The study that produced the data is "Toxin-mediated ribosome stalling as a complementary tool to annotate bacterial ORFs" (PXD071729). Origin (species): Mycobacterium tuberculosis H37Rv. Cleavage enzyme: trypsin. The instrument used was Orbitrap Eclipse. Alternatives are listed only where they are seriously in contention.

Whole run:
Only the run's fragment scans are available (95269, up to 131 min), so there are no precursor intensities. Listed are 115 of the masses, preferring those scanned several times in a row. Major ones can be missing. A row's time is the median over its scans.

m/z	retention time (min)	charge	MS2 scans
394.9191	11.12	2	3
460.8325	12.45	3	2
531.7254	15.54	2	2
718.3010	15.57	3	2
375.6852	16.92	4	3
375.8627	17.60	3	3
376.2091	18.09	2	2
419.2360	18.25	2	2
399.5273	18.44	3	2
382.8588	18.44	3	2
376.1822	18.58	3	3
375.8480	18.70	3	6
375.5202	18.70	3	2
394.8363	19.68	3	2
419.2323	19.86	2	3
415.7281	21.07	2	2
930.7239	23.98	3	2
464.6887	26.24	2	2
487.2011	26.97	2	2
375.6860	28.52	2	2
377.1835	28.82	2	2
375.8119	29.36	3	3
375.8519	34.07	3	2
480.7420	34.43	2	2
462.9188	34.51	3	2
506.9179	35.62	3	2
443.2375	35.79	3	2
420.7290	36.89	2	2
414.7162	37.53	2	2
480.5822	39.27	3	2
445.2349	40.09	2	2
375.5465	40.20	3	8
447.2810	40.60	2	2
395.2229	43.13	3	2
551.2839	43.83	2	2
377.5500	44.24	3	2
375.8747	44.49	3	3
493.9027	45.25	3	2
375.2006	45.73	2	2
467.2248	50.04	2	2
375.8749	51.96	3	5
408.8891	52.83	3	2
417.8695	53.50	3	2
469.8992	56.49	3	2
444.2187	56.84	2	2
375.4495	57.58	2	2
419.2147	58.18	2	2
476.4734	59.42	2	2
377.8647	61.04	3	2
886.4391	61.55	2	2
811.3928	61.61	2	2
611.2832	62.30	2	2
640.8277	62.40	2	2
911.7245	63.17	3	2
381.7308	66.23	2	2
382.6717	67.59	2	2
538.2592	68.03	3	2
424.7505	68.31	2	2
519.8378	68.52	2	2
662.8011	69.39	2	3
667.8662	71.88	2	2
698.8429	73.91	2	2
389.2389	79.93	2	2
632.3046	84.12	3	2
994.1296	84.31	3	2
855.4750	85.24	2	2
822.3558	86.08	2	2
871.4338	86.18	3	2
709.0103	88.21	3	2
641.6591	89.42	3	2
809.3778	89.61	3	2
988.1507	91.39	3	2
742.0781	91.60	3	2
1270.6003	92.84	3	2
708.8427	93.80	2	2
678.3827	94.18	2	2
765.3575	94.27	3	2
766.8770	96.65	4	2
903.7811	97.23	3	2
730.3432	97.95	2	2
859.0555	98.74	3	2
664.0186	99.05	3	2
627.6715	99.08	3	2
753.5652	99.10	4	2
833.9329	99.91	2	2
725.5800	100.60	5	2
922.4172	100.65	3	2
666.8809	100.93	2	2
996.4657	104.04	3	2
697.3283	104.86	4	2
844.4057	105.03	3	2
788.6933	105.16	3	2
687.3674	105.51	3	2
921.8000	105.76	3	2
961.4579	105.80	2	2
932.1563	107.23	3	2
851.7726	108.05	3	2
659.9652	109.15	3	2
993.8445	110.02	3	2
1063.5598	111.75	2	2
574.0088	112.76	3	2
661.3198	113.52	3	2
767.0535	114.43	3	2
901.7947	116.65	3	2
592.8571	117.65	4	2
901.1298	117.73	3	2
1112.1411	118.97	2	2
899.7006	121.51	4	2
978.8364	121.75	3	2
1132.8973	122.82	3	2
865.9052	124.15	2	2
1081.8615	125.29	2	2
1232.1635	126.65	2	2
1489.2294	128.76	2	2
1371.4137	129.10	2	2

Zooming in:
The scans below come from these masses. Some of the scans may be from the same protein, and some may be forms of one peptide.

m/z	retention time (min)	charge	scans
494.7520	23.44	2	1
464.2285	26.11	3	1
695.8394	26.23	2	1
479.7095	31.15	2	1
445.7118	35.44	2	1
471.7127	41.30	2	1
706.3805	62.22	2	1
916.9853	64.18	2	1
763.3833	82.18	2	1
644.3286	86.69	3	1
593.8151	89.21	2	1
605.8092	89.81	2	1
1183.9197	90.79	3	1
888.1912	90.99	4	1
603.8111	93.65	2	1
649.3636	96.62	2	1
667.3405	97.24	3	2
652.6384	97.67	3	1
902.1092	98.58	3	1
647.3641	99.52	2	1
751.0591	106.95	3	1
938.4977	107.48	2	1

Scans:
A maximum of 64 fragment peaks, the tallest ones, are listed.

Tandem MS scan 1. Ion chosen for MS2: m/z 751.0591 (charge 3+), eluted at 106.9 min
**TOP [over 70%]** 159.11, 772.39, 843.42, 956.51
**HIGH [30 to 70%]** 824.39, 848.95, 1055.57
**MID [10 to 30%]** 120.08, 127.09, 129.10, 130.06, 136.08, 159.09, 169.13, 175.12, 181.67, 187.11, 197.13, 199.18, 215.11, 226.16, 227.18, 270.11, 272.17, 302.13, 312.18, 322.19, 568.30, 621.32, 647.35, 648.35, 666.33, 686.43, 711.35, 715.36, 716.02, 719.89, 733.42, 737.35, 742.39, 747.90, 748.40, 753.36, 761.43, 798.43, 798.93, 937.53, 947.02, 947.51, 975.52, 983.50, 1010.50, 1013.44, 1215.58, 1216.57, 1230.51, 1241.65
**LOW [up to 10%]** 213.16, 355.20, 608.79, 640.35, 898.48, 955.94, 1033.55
Rank 1: SVDGPVTTGPVWVLAGFGAQHR
Estimated confidence: 99%
From: Polyketide synthase Pks13 (pks13, I6X8D2)
Fragment assignments: 772.39 [y7] | 843.42 [y8] | 159.11 [a2] | 956.51 [y9] | 1055.57 [y10] | 848.95 [y16++] | 1241.65 [y11] | 175.12 [y1] | 748.40 [y14++ 13C] | 187.11 [b2] | 120.08 [Imm-F] | 715.36 [y6] | 568.30 [y5] | 747.90 [y14++] | 169.13 [int PV-CO] | 159.09 [Imm-W] | 1010.50 [b11] | 197.13 [int PV] | 975.52 [y19++] | 947.02 [y18++] | 798.43 [y15++] | 270.11 [int DGP] | 621.32 [y11++] | 312.18 [y2] | 302.13 [b3] | 355.20 [int GPVT] | 213.16 [int VL] | 898.48 [y17++]

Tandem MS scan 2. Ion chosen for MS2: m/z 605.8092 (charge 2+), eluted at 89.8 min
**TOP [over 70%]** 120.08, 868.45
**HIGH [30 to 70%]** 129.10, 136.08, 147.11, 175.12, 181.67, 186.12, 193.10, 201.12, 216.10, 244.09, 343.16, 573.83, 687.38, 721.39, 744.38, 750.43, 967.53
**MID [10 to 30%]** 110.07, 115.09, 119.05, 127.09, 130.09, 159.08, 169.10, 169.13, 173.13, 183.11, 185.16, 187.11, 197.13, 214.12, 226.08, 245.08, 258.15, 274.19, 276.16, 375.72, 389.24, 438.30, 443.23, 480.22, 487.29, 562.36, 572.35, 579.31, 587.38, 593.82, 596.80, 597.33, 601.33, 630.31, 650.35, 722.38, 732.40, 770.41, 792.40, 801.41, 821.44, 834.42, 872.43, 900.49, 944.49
Rank 1: NEVFAAW(kyn)IEK
Estimated confidence: 90%
From: Polyketide synthase Pks13 (pks13, I6X8D2)
Fragment assignments: 868.45 [y7] | 120.08 [Imm-F] | 244.09 [b2] | 129.10 [y1-H2O] | 216.10 [a2] | 967.53 [y8] | 343.16 [b3] | 721.39 [y6] | 147.11 [y1] | 596.80 [precursor-H2O++] | 650.35 [y5] | 579.31 [y4] | 389.24 [y3] | 258.15 [y2-H2O] | 130.09 [y1-NH3] | 226.08 [b2-H2O] | 276.16 [y2]

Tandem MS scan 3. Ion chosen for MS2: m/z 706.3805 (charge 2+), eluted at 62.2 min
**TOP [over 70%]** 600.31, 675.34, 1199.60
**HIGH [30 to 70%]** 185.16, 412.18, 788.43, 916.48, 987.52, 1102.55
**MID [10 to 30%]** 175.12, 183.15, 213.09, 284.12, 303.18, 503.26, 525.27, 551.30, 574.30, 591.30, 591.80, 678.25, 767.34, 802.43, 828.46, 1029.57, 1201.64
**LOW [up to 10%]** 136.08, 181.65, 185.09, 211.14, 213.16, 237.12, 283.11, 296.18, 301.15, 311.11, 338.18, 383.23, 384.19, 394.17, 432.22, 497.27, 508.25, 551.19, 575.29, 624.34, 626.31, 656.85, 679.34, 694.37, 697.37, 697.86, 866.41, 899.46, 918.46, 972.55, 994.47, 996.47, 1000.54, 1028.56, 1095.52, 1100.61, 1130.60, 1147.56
Rank 1: VLPDAQLTAAEQR
Estimated confidence: 99%
From: Polyketide synthase Pks13 (pks13, I6X8D2)
Fragment assignments: 600.31 [y11++] | 675.34 [y6] | 1199.60 [y11] | 788.43 [y7] | 916.48 [y8] | 987.52 [y9] | 185.16 [a2] | 1102.55 [y10] | 412.18 [int PDAQ] | 213.09 [int PD] | 574.30 [y5] | 284.12 [int PDA] | 183.15 [int LP-CO] | 525.27 [int PDAQL] | 591.80 [y11-NH3++] | 503.26 [y4] | 175.12 [y1] | 303.18 [y2] | 591.30 [y11-H2O++] | 185.09 [int PD-CO] | 213.16 [b2] | 656.85 [y12++] | 899.46 [y8-NH3] | 211.14 [int LP] | 432.22 [y3] | 697.37 [precursor-H2O++] | 697.86 [precursor-NH3++] | 624.34 [b6]

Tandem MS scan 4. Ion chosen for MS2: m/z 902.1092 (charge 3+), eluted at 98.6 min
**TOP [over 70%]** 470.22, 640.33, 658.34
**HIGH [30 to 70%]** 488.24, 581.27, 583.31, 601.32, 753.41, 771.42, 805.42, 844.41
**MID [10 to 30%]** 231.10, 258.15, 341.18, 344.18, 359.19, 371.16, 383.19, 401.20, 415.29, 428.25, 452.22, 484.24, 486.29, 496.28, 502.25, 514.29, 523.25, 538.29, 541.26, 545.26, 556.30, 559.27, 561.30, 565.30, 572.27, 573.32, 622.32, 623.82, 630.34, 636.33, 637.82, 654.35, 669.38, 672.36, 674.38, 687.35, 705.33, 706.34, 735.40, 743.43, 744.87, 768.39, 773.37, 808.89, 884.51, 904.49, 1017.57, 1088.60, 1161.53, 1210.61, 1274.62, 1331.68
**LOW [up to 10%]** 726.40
Rank 1: KAAAAELADWMQSPEGQASSLESIGR selected as M+1
Estimated confidence: 55%
Could also be: other 45%
From: Polyketide synthase Pks13 (pks13, I6X8D2), if the peptide is right
Fragment assignments: 561.30 [y5] | 773.37 [y15++] | 674.38 [y6] | 726.40 [b8]

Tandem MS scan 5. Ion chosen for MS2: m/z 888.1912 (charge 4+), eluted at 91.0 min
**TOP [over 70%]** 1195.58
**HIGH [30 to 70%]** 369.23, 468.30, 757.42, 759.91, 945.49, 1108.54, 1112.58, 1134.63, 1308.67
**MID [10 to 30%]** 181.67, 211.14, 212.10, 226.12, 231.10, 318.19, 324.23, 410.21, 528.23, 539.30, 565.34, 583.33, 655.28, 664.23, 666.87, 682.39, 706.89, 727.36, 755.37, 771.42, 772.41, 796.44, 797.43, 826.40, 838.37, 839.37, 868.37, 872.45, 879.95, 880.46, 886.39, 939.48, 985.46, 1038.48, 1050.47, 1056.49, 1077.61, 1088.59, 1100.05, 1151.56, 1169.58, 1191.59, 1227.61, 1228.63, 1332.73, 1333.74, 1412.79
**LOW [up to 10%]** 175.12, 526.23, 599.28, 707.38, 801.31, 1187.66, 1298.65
Rank 1: TEPVDSEAGVALPSPQNGEQPNPTGPALNVDVPPR
Estimated confidence: 90%
From: Polyketide synthase Pks13 (pks13, I6X8D2)
Fragment assignments: 369.23 [y3] | 468.30 [y4] | 1134.63 [y11] | 1077.61 [y10] | 583.33 [y5] | 1333.74 [y13 13C] | 1332.73 [y13] | 772.41 [y15++] | 666.87 [y13++] | 1056.49 [b11] | 797.43 [y7 13C] | 796.44 [y7] | 226.12 [int GPA] | 231.10 [b2] | 886.39 [b9] | 528.23 [int PVDSE] | 1038.48 [b11-H2O] | 539.30 [y10++] | 985.46 [b10] | 682.39 [y6] | 868.37 [b9-H2O] | 1169.58 [b12] | 1151.56 [b12-H2O] | 410.21 [int PSPQ] | 175.12 [y1] | 526.23 [int PQNGE]

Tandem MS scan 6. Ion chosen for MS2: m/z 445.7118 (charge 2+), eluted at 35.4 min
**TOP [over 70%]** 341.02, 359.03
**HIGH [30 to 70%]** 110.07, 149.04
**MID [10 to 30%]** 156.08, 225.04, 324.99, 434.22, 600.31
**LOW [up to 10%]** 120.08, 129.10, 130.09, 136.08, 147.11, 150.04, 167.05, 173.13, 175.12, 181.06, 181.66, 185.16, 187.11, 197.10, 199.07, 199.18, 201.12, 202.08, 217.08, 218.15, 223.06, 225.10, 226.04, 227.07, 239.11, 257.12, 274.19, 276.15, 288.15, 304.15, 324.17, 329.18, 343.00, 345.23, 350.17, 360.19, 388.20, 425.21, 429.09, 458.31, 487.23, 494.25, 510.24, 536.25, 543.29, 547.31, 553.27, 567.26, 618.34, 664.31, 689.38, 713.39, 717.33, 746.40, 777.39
Rank 1: HSVYFTH
Estimated confidence: 50%
Could also be: other 50%
From: Polyketide synthase Pks13 (pks13, I6X8D2), if the peptide is right
Fragment assignments: 110.07 [Imm-H] | 156.08 [y1] | 257.12 [y2] | 225.10 [b2] | 136.08 [Imm-Y] | 239.11 [y2-H2O] | 120.08 [Imm-F] | 324.17 [b3] | 350.17 [int SVY] | 487.23 [b4] | 567.26 [y4] | 197.10 [a2]

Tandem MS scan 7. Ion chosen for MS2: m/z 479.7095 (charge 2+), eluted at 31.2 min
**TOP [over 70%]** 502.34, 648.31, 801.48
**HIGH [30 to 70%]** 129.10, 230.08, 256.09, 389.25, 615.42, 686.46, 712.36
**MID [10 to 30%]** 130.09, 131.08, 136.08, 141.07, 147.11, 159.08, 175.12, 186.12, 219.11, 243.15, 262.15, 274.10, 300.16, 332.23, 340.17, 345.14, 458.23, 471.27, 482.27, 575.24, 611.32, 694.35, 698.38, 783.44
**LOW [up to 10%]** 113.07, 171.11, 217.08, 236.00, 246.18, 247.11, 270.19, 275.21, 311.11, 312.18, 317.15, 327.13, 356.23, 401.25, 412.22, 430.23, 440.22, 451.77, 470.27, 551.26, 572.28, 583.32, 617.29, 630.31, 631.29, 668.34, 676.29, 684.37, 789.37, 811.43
Rank 1: YM(ox)PSGMTR
Estimated confidence: 90%
From: Polyketide synthase Pks13 (pks13, I6X8D2)
Fragment assignments: 648.31 [y6] | 136.08 [Imm-Y] | 175.12 [y1] | 631.29 [y6-NH3] | 551.26 [y5] | 311.11 [b2] | 630.31 [y6-H2O] | 247.11 [b2-CH4SO]
Probably mixed in: GTDALIGGKK, charge 2, m/z 480.28; its peaks: 147.11 [y1] | 159.08 [b2] | 274.10 [b3] | 275.21 [y2] | 332.23 [y3] | 345.14 [b4] | 389.25 [y4] | 458.23 [b5] | 502.34 [y5] | 615.42 [y6] | 686.46 [y7] | 801.48 [y8]

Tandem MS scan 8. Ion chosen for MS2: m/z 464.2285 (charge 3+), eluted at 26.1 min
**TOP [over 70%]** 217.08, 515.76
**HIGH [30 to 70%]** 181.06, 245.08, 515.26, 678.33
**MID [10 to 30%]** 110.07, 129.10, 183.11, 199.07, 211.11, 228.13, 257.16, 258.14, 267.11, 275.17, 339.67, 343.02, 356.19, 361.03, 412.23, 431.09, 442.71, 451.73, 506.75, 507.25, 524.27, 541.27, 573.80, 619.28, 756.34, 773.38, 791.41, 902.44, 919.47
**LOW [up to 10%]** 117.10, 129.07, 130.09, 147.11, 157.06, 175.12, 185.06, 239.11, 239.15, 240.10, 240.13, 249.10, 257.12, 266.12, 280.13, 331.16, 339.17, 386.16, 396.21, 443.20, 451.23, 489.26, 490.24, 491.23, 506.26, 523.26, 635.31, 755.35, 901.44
Rank 1: DEVQQLHEHQK
Estimated confidence: 99%
From: Polyketide synthase Pks13 (pks13, I6X8D2)
Fragment assignments: 217.08 [a2] | 515.76 [y8-NH3++] | 245.08 [b2] | 678.33 [y5] | 515.26 [y8-H2O++] | 541.27 [y4] | 412.23 [y3] | 228.13 [int VQ] | 258.14 [y2-NH3] | 791.41 [y6] | 573.80 [y9++] | 451.73 [y7-NH3++] | 129.10 [y1-H2O] | 902.44 [y7-NH3] | 919.47 [y7] | 110.07 [Imm-H] | 257.16 [y2-H2O] | 339.67 [y5++] | 524.27 [y8++] | 275.17 [y2] | 267.11 [int HE] | 356.19 [int VQQ] | 451.23 [y7-H2O++] | 147.11 [y1] | 396.21 [y6++] | 266.12 [int HQ] | 249.10 [int HE-H2O] | 523.26 [y4-H2O] | 257.12 [int QQ] | 130.09 [y1-NH3] | 239.11 [int HE-CO] | 331.16 [y5-NH3++]

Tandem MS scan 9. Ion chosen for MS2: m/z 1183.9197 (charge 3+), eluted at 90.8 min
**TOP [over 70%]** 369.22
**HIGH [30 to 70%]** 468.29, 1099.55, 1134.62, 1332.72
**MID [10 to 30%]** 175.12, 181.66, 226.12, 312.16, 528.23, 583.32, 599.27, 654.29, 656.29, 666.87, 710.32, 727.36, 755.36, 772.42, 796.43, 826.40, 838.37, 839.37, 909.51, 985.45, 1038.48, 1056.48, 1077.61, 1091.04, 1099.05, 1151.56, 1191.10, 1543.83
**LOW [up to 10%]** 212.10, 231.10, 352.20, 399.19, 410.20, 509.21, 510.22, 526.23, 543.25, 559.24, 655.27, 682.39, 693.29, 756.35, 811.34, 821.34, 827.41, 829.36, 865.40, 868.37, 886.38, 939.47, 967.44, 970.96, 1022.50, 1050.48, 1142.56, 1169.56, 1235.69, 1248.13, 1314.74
Same neutral mass as scan 5, at another charge and at about the same time. Recurring here: that scan's y5, y6, y7, y10, y11, y13, y13++ and y15++.
Rank 1: TEPVDSEAGVALPSPQNGEQPNPTGPALNVDVPPR
Estimated confidence: 99%
From: Polyketide synthase Pks13 (pks13, I6X8D2)
Fragment assignments: 369.22 [y3] | 468.29 [y4] | 1332.72 [y13] | 1134.62 [y11] | 1077.61 [y10] | 1543.83 [y15] | 312.16 [int PVD] | 796.43 [y7] | 1191.10 [y23++] | 666.87 [y13++] | 528.23 [int PVDSE] | 1056.48 [b11] | 985.45 [b10] | 654.29 [int PQNGEQ] | 226.12 [int PQ] | 1099.05 [y21++] | 599.27 [int PVDSEA] | 1151.56 [b12-H2O] | 175.12 [y1] | 583.32 [y5] | 772.42 [y15++] | 1038.48 [b11-H2O] | 909.51 [y8] | 212.10 [int PN] | 967.44 [b10-H2O] | 868.37 [b9-H2O] | 886.38 [b9] | 1235.69 [y12] | 682.39 [y6] | 352.20 [y3-NH3] | 811.34 [b8-H2O] | 1169.56 [b12] | 526.23 [int PQNGE] | 410.20 [int PSPQ] | 399.19 [int PVDS] | 231.10 [b2] | 829.36 [b8] | 1142.56 [y22++]

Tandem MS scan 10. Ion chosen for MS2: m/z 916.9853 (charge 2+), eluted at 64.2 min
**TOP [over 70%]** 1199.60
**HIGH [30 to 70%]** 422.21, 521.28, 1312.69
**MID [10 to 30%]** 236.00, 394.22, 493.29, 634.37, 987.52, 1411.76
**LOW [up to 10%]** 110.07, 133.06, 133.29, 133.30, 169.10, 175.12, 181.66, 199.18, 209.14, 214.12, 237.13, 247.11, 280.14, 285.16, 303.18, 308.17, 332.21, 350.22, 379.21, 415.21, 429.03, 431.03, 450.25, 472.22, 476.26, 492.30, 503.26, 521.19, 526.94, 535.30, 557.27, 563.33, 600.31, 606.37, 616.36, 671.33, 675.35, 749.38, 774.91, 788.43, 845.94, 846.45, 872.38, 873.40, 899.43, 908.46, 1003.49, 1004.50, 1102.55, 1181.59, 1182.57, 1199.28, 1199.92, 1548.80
Against scan 3, the neutral mass is about 421.21 Da heavier. Shared peaks include that scan's y2, y4, y6, y7, y9, y10, y11 and y11++. Shifted by that mass: scan 3's b2 to 634.37 (b7 here).
Rank 1: AAAAHVLPDAQLTAAEQR
Estimated confidence: 99%
From: Polyketide synthase Pks13 (pks13, I6X8D2)
Fragment assignments: 1199.60 [y11] | 1312.69 [y12] | 521.28 [b6] | 422.21 [b5] | 634.37 [b7] | 987.52 [y9] | 1411.76 [y13] | 394.22 [a5] | 493.29 [a6] | 774.91 [y14++] | 303.18 [y2] | 606.37 [a7] | 110.07 [Imm-H] | 1102.55 [y10] | 308.17 [int AHV] | 450.25 [b10-H2O++] | 237.13 [int HV] | 350.22 [int HVL] | 503.26 [y4] | 175.12 [y1] | 379.21 [int AAHV] | 846.45 [b9] | 675.35 [y6] | 1182.57 [y11-NH3] | 788.43 [y7] | 214.12 [b3] | 209.14 [int HV-CO] | 280.14 [int AAH] | 1548.80 [y14] | 908.46 [precursor-NH3++] | 557.27 [y5-NH3] | 285.16 [b4] | 600.31 [y11++] | 1181.59 [y11-H2O] | 845.94 [y16++] | 616.36 [b7-H2O]

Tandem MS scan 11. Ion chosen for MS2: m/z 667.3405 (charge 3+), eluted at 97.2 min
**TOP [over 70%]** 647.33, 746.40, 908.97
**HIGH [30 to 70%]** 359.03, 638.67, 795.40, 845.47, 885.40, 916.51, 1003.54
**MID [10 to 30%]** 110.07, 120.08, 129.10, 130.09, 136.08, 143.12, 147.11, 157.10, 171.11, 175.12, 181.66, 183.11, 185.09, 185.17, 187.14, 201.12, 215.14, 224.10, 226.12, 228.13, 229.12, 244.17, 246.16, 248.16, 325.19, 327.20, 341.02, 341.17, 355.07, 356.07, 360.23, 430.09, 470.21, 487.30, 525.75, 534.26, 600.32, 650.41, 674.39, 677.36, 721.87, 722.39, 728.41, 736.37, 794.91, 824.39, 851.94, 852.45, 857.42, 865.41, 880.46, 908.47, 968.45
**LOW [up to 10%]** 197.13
Rank 1: SPGGIFNELPRLDDEAAAK
Estimated confidence: 60%
Could also be: other 40%
From: Polyketide synthase Pks13 (pks13, I6X8D2), if the peptide is right
Fragment assignments: 120.08 [Imm-F] | 157.10 [a2] | 129.10 [y1-H2O] | 185.09 [b2] | 147.11 [y1] | 201.12 [y2-NH3] | 794.91 [y14++] | 908.47 [y17++] | 130.09 [y1-NH3] | 360.23 [y4] | 224.10 [b3-H2O]

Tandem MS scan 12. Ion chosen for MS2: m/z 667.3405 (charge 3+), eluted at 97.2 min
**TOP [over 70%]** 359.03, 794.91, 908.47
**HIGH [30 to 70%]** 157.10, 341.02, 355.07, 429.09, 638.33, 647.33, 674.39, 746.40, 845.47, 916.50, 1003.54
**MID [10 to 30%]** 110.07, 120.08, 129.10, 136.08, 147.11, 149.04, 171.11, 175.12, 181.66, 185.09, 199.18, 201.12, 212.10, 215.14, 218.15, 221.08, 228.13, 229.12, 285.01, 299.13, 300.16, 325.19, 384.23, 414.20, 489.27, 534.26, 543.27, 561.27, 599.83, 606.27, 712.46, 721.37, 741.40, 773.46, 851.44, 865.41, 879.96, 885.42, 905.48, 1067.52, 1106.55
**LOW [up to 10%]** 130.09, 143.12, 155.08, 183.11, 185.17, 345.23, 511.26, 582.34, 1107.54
Rank 1: SPGGIFNELPRLDDEAAAK
Estimated confidence: 99%
From: Polyketide synthase Pks13 (pks13, I6X8D2)
Fragment assignments: 908.47 [y17++] | 794.91 [y14++] | 638.33 [y18+++] | 157.10 [a2] | 879.96 [y16++] | 721.37 [y13++] | 120.08 [Imm-F] | 185.09 [b2] | 201.12 [y2-NH3] | 129.10 [y1-H2O] | 851.44 [y15++] | 147.11 [y1] | 543.27 [y10++] | 218.15 [y2] | 599.83 [y11++] | 228.13 [int GGI] | 489.27 [y5] | 212.10 [int PGG] | 299.13 [b4] | 325.19 [int PGGI] | 130.09 [y1-NH3]

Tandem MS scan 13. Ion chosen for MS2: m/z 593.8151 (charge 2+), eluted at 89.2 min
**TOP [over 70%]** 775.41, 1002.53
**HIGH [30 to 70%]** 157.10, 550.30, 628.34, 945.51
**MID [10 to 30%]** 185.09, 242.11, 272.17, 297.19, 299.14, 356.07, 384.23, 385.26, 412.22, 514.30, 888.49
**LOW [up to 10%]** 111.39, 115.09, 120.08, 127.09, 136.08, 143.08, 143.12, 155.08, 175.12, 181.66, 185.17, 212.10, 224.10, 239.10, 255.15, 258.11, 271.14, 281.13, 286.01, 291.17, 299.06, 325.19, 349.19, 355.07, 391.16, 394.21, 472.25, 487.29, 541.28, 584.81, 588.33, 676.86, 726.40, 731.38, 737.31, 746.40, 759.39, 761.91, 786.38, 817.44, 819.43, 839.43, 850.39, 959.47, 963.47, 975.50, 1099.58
Rank 1: SPGGIFNELPR
Estimated confidence: 99%
From: Polyketide synthase Pks13 (pks13, I6X8D2)
Fragment assignments: 775.41 [y6] | 1002.53 [y9] | 550.30 [y10++] | 945.51 [y8] | 157.10 [a2] | 628.34 [y5] | 272.17 [y2] | 299.14 [b4] | 384.23 [a5] | 888.49 [y7] | 385.26 [y3] | 185.09 [b2] | 412.22 [b5] | 242.11 [b3] | 514.30 [y4] | 212.10 [int PGG] | 175.12 [y1] | 325.19 [int PGGI] | 224.10 [b3-H2O] | 255.15 [y2-NH3] | 120.08 [Imm-F] | 155.08 [int PG] | 394.21 [b5-H2O] | 584.81 [precursor-H2O++] | 1099.58 [y10] | 281.13 [b4-H2O] | 472.25 [int PGGIF] | 541.28 [b6-H2O] | 391.16 [int FNE] | 127.09 [int PG-CO] | 271.14 [a4]

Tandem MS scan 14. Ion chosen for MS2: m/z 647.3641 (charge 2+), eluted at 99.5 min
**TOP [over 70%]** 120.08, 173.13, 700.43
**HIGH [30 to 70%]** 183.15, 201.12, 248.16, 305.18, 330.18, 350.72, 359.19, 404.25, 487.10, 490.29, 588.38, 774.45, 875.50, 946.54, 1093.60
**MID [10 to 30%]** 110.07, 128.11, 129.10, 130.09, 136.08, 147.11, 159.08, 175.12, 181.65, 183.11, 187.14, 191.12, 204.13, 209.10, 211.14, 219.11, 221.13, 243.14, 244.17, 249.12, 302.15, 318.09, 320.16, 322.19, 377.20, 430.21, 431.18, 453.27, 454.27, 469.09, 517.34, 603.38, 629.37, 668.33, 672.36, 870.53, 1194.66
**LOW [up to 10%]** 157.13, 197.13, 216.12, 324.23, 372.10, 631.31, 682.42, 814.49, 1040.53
Rank 1: VTFATWAIVTGK
Estimated confidence: 99%
From: Polyketide synthase Pks13 (pks13, I6X8D2)
Fragment assignments: 120.08 [Imm-F] | 173.13 [a2] | 201.12 [b2] | 774.45 [y7] | 305.18 [y3] | 875.50 [y8] | 588.38 [y6] | 946.54 [y9] | 404.25 [y4] | 1093.60 [y10] | 330.18 [b3-H2O] | 204.13 [y2] | 221.13 [int TF-CO] | 129.10 [y1-H2O] | 147.11 [y1] | 249.12 [int TF] | 183.11 [b2-H2O] | 320.16 [int TFA] | 130.09 [y1-NH3] | 430.21 [int ATWA] | 517.34 [y5] | 1194.66 [y11] | 219.11 [int FA] | 302.15 [int TFA-H2O] | 191.12 [int FA-CO]

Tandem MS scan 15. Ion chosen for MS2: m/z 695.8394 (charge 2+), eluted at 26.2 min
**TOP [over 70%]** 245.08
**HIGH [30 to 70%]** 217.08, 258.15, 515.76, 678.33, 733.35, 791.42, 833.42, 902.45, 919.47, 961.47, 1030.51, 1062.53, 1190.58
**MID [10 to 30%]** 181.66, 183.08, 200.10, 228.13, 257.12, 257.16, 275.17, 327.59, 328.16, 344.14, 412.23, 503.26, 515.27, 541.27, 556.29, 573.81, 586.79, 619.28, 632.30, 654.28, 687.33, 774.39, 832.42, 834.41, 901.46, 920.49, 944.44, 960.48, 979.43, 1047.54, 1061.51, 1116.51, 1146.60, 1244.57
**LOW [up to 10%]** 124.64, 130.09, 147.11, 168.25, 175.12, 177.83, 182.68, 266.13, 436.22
Same neutral mass as scan 8, in a different charge state and at about the same time. Shared peaks include scan 8's y1, y2, y3, y4, y5, y6, y7 and y9++.
Rank 1: DEVQQLHEHQK
Estimated confidence: 99%
From: Polyketide synthase Pks13 (pks13, I6X8D2)
Fragment assignments: 245.08 [b2] | 678.33 [y5] | 217.08 [a2] | 791.42 [y6] | 1030.51 [y8-NH3] | 919.47 [y7] | 515.76 [y8-NH3++] | 902.45 [y7-NH3] | 258.15 [y2-NH3] | 412.23 [y3] | 541.27 [y4] | 1047.54 [y8] | 515.27 [y8-H2O++] | 344.14 [b3] | 687.33 [precursor-NH3++] | 1146.60 [y9] | 979.43 [b8] | 257.12 [int QQ] | 228.13 [int VQ] | 275.17 [y2] | 1116.51 [b9] | 573.81 [y9++] | 901.46 [y7-H2O] | 1244.57 [b10] | 774.39 [y6-NH3] | 257.16 [y2-H2O] | 147.11 [y1] | 266.13 [int HQ] | 130.09 [y1-NH3]
Probably mixed in: AQQTQVTEEQAR, charge 2, m/z 694.84; its peaks: 175.12 [y1] | 200.10 [b2] | 328.16 [b3] | 503.26 [y4] | 632.30 [y5] | 733.35 [y6] | 832.42 [y7] | 960.48 [y8]

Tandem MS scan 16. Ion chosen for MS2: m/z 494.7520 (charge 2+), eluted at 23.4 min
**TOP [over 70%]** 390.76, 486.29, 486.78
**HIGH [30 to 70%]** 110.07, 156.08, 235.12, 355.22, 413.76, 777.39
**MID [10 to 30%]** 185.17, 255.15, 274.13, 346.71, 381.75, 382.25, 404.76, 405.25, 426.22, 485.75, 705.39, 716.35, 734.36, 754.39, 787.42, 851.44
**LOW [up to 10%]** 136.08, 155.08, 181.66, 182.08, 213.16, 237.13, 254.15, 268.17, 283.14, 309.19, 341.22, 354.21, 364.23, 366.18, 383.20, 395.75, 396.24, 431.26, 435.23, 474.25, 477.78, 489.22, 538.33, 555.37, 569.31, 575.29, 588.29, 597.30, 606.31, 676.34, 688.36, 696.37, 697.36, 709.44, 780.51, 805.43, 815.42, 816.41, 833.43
Rank 1: HPGGASVQVH
Estimated confidence: 99%
From: Polyketide synthase Pks13 (pks13, I6X8D2)
Fragment assignments: 156.08 [y1] | 110.07 [Imm-H] | 235.12 [b2] | 426.22 [y9++] | 716.35 [b8-H2O] | 255.15 [y2] | 485.75 [precursor-H2O++] | 274.13 [b3-H2O] | 754.39 [y8] | 851.44 [y9] | 734.36 [b8] | 815.42 [b9-H2O] | 697.36 [y7] | 588.29 [b7-H2O] | 833.43 [b9] | 366.18 [y3-NH3] | 606.31 [b7] | 283.14 [int PGGA] | 489.22 [b6-H2O] | 383.20 [y3] | 569.31 [y5] | 805.43 [a9] | 237.13 [y2-H2O] | 816.41 [b9-NH3]

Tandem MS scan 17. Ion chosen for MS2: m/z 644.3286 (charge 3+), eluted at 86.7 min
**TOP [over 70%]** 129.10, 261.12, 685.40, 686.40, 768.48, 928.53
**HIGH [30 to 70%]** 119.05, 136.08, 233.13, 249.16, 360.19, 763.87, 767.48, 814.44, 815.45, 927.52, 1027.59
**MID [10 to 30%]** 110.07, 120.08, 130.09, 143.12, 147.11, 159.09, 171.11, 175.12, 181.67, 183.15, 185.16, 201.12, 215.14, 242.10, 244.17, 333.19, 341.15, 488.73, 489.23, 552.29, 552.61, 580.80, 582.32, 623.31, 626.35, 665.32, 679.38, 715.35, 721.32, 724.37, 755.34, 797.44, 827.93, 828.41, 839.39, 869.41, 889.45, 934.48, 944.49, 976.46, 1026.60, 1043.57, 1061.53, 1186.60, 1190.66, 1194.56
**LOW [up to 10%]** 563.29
Rank 1: YIKPGGEPIHDVEYWK
Estimated confidence: 99%
From: Polyketide synthase Pks13 (pks13, I6X8D2)
Fragment assignments: 129.10 [y1-H2O] | 763.87 [y13++] | 249.16 [a2] | 136.08 [Imm-Y] | 159.09 [Imm-W] | 1186.60 [y9] | 110.07 [Imm-H] | 976.46 [y7] | 839.39 [y6] | 333.19 [y2] | 489.23 [y7++ 13C] | 147.11 [y1] | 827.93 [y14++] | 130.09 [y1-NH3] | 488.73 [y7++] | 715.35 [y12++] | 724.37 [y5]

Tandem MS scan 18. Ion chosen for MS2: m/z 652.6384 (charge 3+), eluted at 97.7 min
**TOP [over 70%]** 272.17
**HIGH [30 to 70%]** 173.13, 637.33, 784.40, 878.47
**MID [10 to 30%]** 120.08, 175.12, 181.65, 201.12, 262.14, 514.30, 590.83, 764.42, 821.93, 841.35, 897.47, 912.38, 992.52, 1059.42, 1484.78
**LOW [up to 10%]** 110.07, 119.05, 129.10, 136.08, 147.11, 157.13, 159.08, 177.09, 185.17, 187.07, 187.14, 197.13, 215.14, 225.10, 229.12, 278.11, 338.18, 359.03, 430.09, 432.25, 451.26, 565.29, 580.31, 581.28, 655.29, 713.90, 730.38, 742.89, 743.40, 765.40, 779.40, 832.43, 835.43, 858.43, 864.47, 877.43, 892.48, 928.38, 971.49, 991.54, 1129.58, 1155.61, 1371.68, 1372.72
Rank 1: SHLMGEGEAM(ox)LFGEYIR
Estimated confidence: 99%
From: Polyketide synthase Pks13 (pks13, I6X8D2)
Fragment assignments: 784.40 [y6] | 637.33 [y5] | 897.47 [y7] | 120.08 [Imm-F] | 175.12 [y1] | 912.38 [b9] | 1059.42 [b10] | 841.35 [b8] | 338.18 [b3] | 225.10 [b2] | 136.08 [Imm-Y] | 110.07 [Imm-H] | 580.31 [y4] | 451.26 [y3] | 655.29 [b6]
Probably mixed in: TVLDTALLHQVIAGHDPR, charge 3, m/z 652.69; its peaks: 201.12 [b2] | 272.17 [y2] | 581.28 [y5] | 765.40 [y7] | 864.47 [y8] | 992.52 [y9] | 1129.58 [y10]

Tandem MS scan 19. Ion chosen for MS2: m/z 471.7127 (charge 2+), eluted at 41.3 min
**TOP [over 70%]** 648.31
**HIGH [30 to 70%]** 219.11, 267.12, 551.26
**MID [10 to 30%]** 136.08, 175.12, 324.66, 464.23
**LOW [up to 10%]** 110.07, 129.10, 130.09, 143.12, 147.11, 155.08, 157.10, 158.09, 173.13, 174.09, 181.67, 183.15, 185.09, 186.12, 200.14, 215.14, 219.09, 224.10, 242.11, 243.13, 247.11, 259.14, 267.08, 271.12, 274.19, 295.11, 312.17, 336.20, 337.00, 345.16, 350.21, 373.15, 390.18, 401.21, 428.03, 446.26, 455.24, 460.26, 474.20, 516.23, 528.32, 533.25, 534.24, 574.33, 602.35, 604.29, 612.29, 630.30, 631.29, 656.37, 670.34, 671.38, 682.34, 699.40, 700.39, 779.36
Relative to scan 7, this peptide measures about 15.99 Da lighter. Shared peaks include that scan's y1, y5 and y6. Shifted by that mass: scan 7's b2 to 295.11.
Rank 1: YMPSGMTR
Estimated confidence: 99%
From: Polyketide synthase Pks13 (pks13, I6X8D2)
Fragment assignments: 648.31 [y6] | 551.26 [y5] | 267.12 [a2] | 324.66 [y6++] | 464.23 [y4] | 136.08 [Imm-Y] | 175.12 [y1] | 631.29 [y6-NH3] | 157.10 [int PS-CO] | 630.30 [y6-H2O] | 185.09 [int PS] | 259.14 [y2-NH3] | 158.09 [y1-NH3] | 242.11 [int PSG] | 373.15 [int MPSG] | 295.11 [b2] | 533.25 [y5-H2O] | 390.18 [y7++] | 224.10 [y4-NH3++] | 474.20 [int PSGMT] | 779.36 [y7]

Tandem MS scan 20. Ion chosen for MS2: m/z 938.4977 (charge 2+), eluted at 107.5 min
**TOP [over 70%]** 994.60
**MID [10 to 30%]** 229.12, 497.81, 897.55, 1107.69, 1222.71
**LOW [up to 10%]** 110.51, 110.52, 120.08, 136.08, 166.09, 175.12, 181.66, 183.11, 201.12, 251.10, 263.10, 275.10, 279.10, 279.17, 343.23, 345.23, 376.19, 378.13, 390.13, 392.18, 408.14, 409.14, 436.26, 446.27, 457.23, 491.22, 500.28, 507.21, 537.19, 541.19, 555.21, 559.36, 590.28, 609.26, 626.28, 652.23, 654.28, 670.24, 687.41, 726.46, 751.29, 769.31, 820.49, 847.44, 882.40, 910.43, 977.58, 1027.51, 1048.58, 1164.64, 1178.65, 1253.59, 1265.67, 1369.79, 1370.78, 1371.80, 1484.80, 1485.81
Rank 1: VEYDFDLPPIQLTAVR
Estimated confidence: 99%
From: Polyketide synthase Pks13 (pks13, I6X8D2)
Fragment assignments: 994.60 [y9] | 229.12 [b2] | 1107.69 [y10] | 497.81 [y9++] | 1222.71 [y11] | 897.55 [y8] | 201.12 [a2] | 541.19 [int YDFD] | 378.13 [int DFD] | 977.58 [y9-NH3] | 507.21 [b4] | 136.08 [Imm-Y] | 175.12 [y1] | 279.10 [int YD] | 120.08 [Imm-F] | 769.31 [b6] | 687.41 [y6] | 1369.79 [y12] | 559.36 [y5] | 491.22 [int DFDL] | 263.10 [int DF] | 390.13 [int EYD-H2O] | 408.14 [int EYD] | 392.18 [b3] | 626.28 [a5] | 1485.81 [y13 13C] | 251.10 [int YD-CO] | 1484.80 [y13] | 882.40 [b7] | 436.26 [int PPIQ] | 654.28 [b5] | 345.23 [y3] | 376.19 [int FDL] | 446.27 [y4] | 751.29 [b6-H2O] | 555.21 [int EYDF]

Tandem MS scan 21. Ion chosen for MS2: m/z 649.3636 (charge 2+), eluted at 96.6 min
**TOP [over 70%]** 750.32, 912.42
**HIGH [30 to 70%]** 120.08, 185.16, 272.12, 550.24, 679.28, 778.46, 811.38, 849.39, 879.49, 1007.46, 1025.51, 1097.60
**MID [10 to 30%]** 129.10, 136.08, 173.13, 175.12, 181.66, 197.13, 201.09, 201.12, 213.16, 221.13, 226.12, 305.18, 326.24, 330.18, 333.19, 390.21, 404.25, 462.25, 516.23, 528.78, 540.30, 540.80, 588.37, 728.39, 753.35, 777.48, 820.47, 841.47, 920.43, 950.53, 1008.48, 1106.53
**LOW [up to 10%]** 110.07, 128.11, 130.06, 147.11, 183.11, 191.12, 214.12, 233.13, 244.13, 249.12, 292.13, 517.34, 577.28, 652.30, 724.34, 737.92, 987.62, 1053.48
Compared with scan 14, this peptide measures about 4.00 Da heavier. The peaks in common include scan 14's b2, y1, y3, y4, y5 and y6. Moved by the same mass: scan 14's y8 to 879.49, y9 to 950.53, y10 to 1097.60.
Rank 1: VTFATW(kyn)AIVTGK
Estimated confidence: 90%
From: Polyketide synthase Pks13 (pks13, I6X8D2)
Fragment assignments: 120.08 [Imm-F] | 879.49 [y8] | 1097.60 [y10] | 950.53 [y9] | 173.13 [a2] | 404.25 [y4] | 201.12 [b2] | 330.18 [b3-H2O] | 305.18 [y3] | 588.37 [y6] | 129.10 [y1-H2O] | 540.80 [y10-NH3++] | 540.30 [y10-H2O++] | 517.34 [y5] | 147.11 [y1] | 183.11 [b2-H2O]

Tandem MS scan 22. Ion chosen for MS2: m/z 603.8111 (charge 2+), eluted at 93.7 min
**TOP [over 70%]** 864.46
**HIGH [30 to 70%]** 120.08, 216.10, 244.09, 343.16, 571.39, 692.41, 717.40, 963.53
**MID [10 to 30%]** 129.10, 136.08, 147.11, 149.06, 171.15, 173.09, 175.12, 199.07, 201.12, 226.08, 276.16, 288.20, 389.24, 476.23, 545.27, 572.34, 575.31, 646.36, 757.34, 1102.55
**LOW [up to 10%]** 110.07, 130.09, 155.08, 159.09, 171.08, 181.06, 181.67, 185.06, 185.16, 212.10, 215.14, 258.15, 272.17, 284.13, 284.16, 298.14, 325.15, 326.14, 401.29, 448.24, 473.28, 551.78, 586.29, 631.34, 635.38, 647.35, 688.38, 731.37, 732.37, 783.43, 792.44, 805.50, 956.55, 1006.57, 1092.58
Compared with scan 2, the neutral mass is about 4.00 Da lighter. Recurring here: scan 2's b2, b3, y1, y2 and y3. Moved by the same mass: scan 2's y4 to 575.31, y5 to 646.36, y6 to 717.40, y7 to 864.46, y8 to 963.53.
Rank 1: NEVFAAWIEK
Estimated confidence: 99%
From: Polyketide synthase Pks13 (pks13, I6X8D2)
Fragment assignments: 864.46 [y7] | 244.09 [b2] | 963.53 [y8] | 216.10 [a2] | 717.40 [y6] | 343.16 [b3] | 120.08 [Imm-F] | 646.36 [y5] | 226.08 [b2-H2O] | 575.31 [y4] | 389.24 [y3] | 129.10 [y1-H2O] | 476.23 [int FAAW] | 276.16 [y2] | 147.11 [y1] | 159.09 [Imm-W] | 1092.58 [y9] | 258.15 [y2-H2O] | 130.09 [y1-NH3] | 325.15 [b3-H2O] | 326.14 [b3-NH3]
Probably mixed in: KLLDQGQAGDNVGLLLR, charge 3, m/z 604.01; its peaks: 175.12 [y1] | 288.20 [y2] | 401.29 [y3] | 571.39 [y5] | 783.43 [b7] | 956.55 [y9]

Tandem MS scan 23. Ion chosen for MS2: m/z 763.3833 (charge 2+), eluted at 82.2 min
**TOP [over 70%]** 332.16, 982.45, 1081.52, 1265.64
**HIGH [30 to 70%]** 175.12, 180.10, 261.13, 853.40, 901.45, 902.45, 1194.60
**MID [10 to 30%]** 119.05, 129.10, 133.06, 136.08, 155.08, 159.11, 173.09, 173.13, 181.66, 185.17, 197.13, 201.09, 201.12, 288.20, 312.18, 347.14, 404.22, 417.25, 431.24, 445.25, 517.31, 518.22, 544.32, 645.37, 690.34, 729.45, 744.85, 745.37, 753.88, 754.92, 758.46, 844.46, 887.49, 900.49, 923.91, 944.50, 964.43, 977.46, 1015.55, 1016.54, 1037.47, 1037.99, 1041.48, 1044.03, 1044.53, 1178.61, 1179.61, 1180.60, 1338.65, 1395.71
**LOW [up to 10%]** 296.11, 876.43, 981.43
Rank 1: LM(ox)ALVEYSADEIR
Estimated confidence: 99%
From: Polyketide synthase Pks13 (pks13, I6X8D2)
Fragment assignments: 1081.52 [y9] | 982.45 [y8] | 332.16 [b3] | 1265.64 [y11] | 261.13 [b2] | 853.40 [y7] | 175.12 [y1] | 1194.60 [y10] | 690.34 [y6] | 544.32 [b5] | 445.25 [b4] | 417.25 [y3] | 197.13 [b2-CH4SO] | 136.08 [Imm-Y] | 288.20 [y2]

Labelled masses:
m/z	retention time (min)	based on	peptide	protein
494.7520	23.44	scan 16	HPGGASVQVH	pks13
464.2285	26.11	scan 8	DEVQQLHEHQK	pks13
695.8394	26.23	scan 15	DEVQQLHEHQK	pks13
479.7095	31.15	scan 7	YM(ox)PSGMTR	pks13
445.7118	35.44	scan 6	HSVYFTH (only a guess)	pks13, if the peptide is right
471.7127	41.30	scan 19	YMPSGMTR	pks13
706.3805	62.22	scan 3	VLPDAQLTAAEQR	pks13
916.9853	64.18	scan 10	AAAAHVLPDAQLTAAEQR	pks13
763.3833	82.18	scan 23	LM(ox)ALVEYSADEIR	pks13
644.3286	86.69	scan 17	YIKPGGEPIHDVEYWK	pks13
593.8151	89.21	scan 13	SPGGIFNELPR	pks13
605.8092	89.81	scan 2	NEVFAAW(kyn)IEK	pks13
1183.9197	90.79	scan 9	TEPVDSEAGVALPSPQNGEQPNPTGPALNVDVPPR	pks13
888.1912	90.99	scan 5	TEPVDSEAGVALPSPQNGEQPNPTGPALNVDVPPR	pks13
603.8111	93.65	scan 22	NEVFAAWIEK	pks13
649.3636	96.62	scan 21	VTFATW(kyn)AIVTGK	pks13
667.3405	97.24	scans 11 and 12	SPGGIFNELPRLDDEAAAK	pks13
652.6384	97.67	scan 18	SHLMGEGEAM(ox)LFGEYIR	pks13
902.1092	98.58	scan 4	KAAAAELADWMQSPEGQASSLESIGR selected as M+1 (uncertain)	pks13, if the peptide is right
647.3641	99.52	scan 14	VTFATWAIVTGK	pks13
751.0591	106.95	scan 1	SVDGPVTTGPVWVLAGFGAQHR	pks13
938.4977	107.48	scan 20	VEYDFDLPPIQLTAVR	pks13

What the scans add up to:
- Scans 1, 2, 3, 5, 7, 8, 9, 10, 12, 13, 14, 15, 16, 17, 18, 19, 20, 21, 22 and 23: 15 peptides of Polyketide synthase Pks13 (pks13, I6X8D2). These scans cover residues 703-724, 734-743, 827-856, 945-960, 1112-1129, 1145-1154, 1218-1225, 1276-1291, 1310-1320, 1342-1376 and 1382-1412 of its 1733 residues. Scans 4, 6 and 11 may belong here too.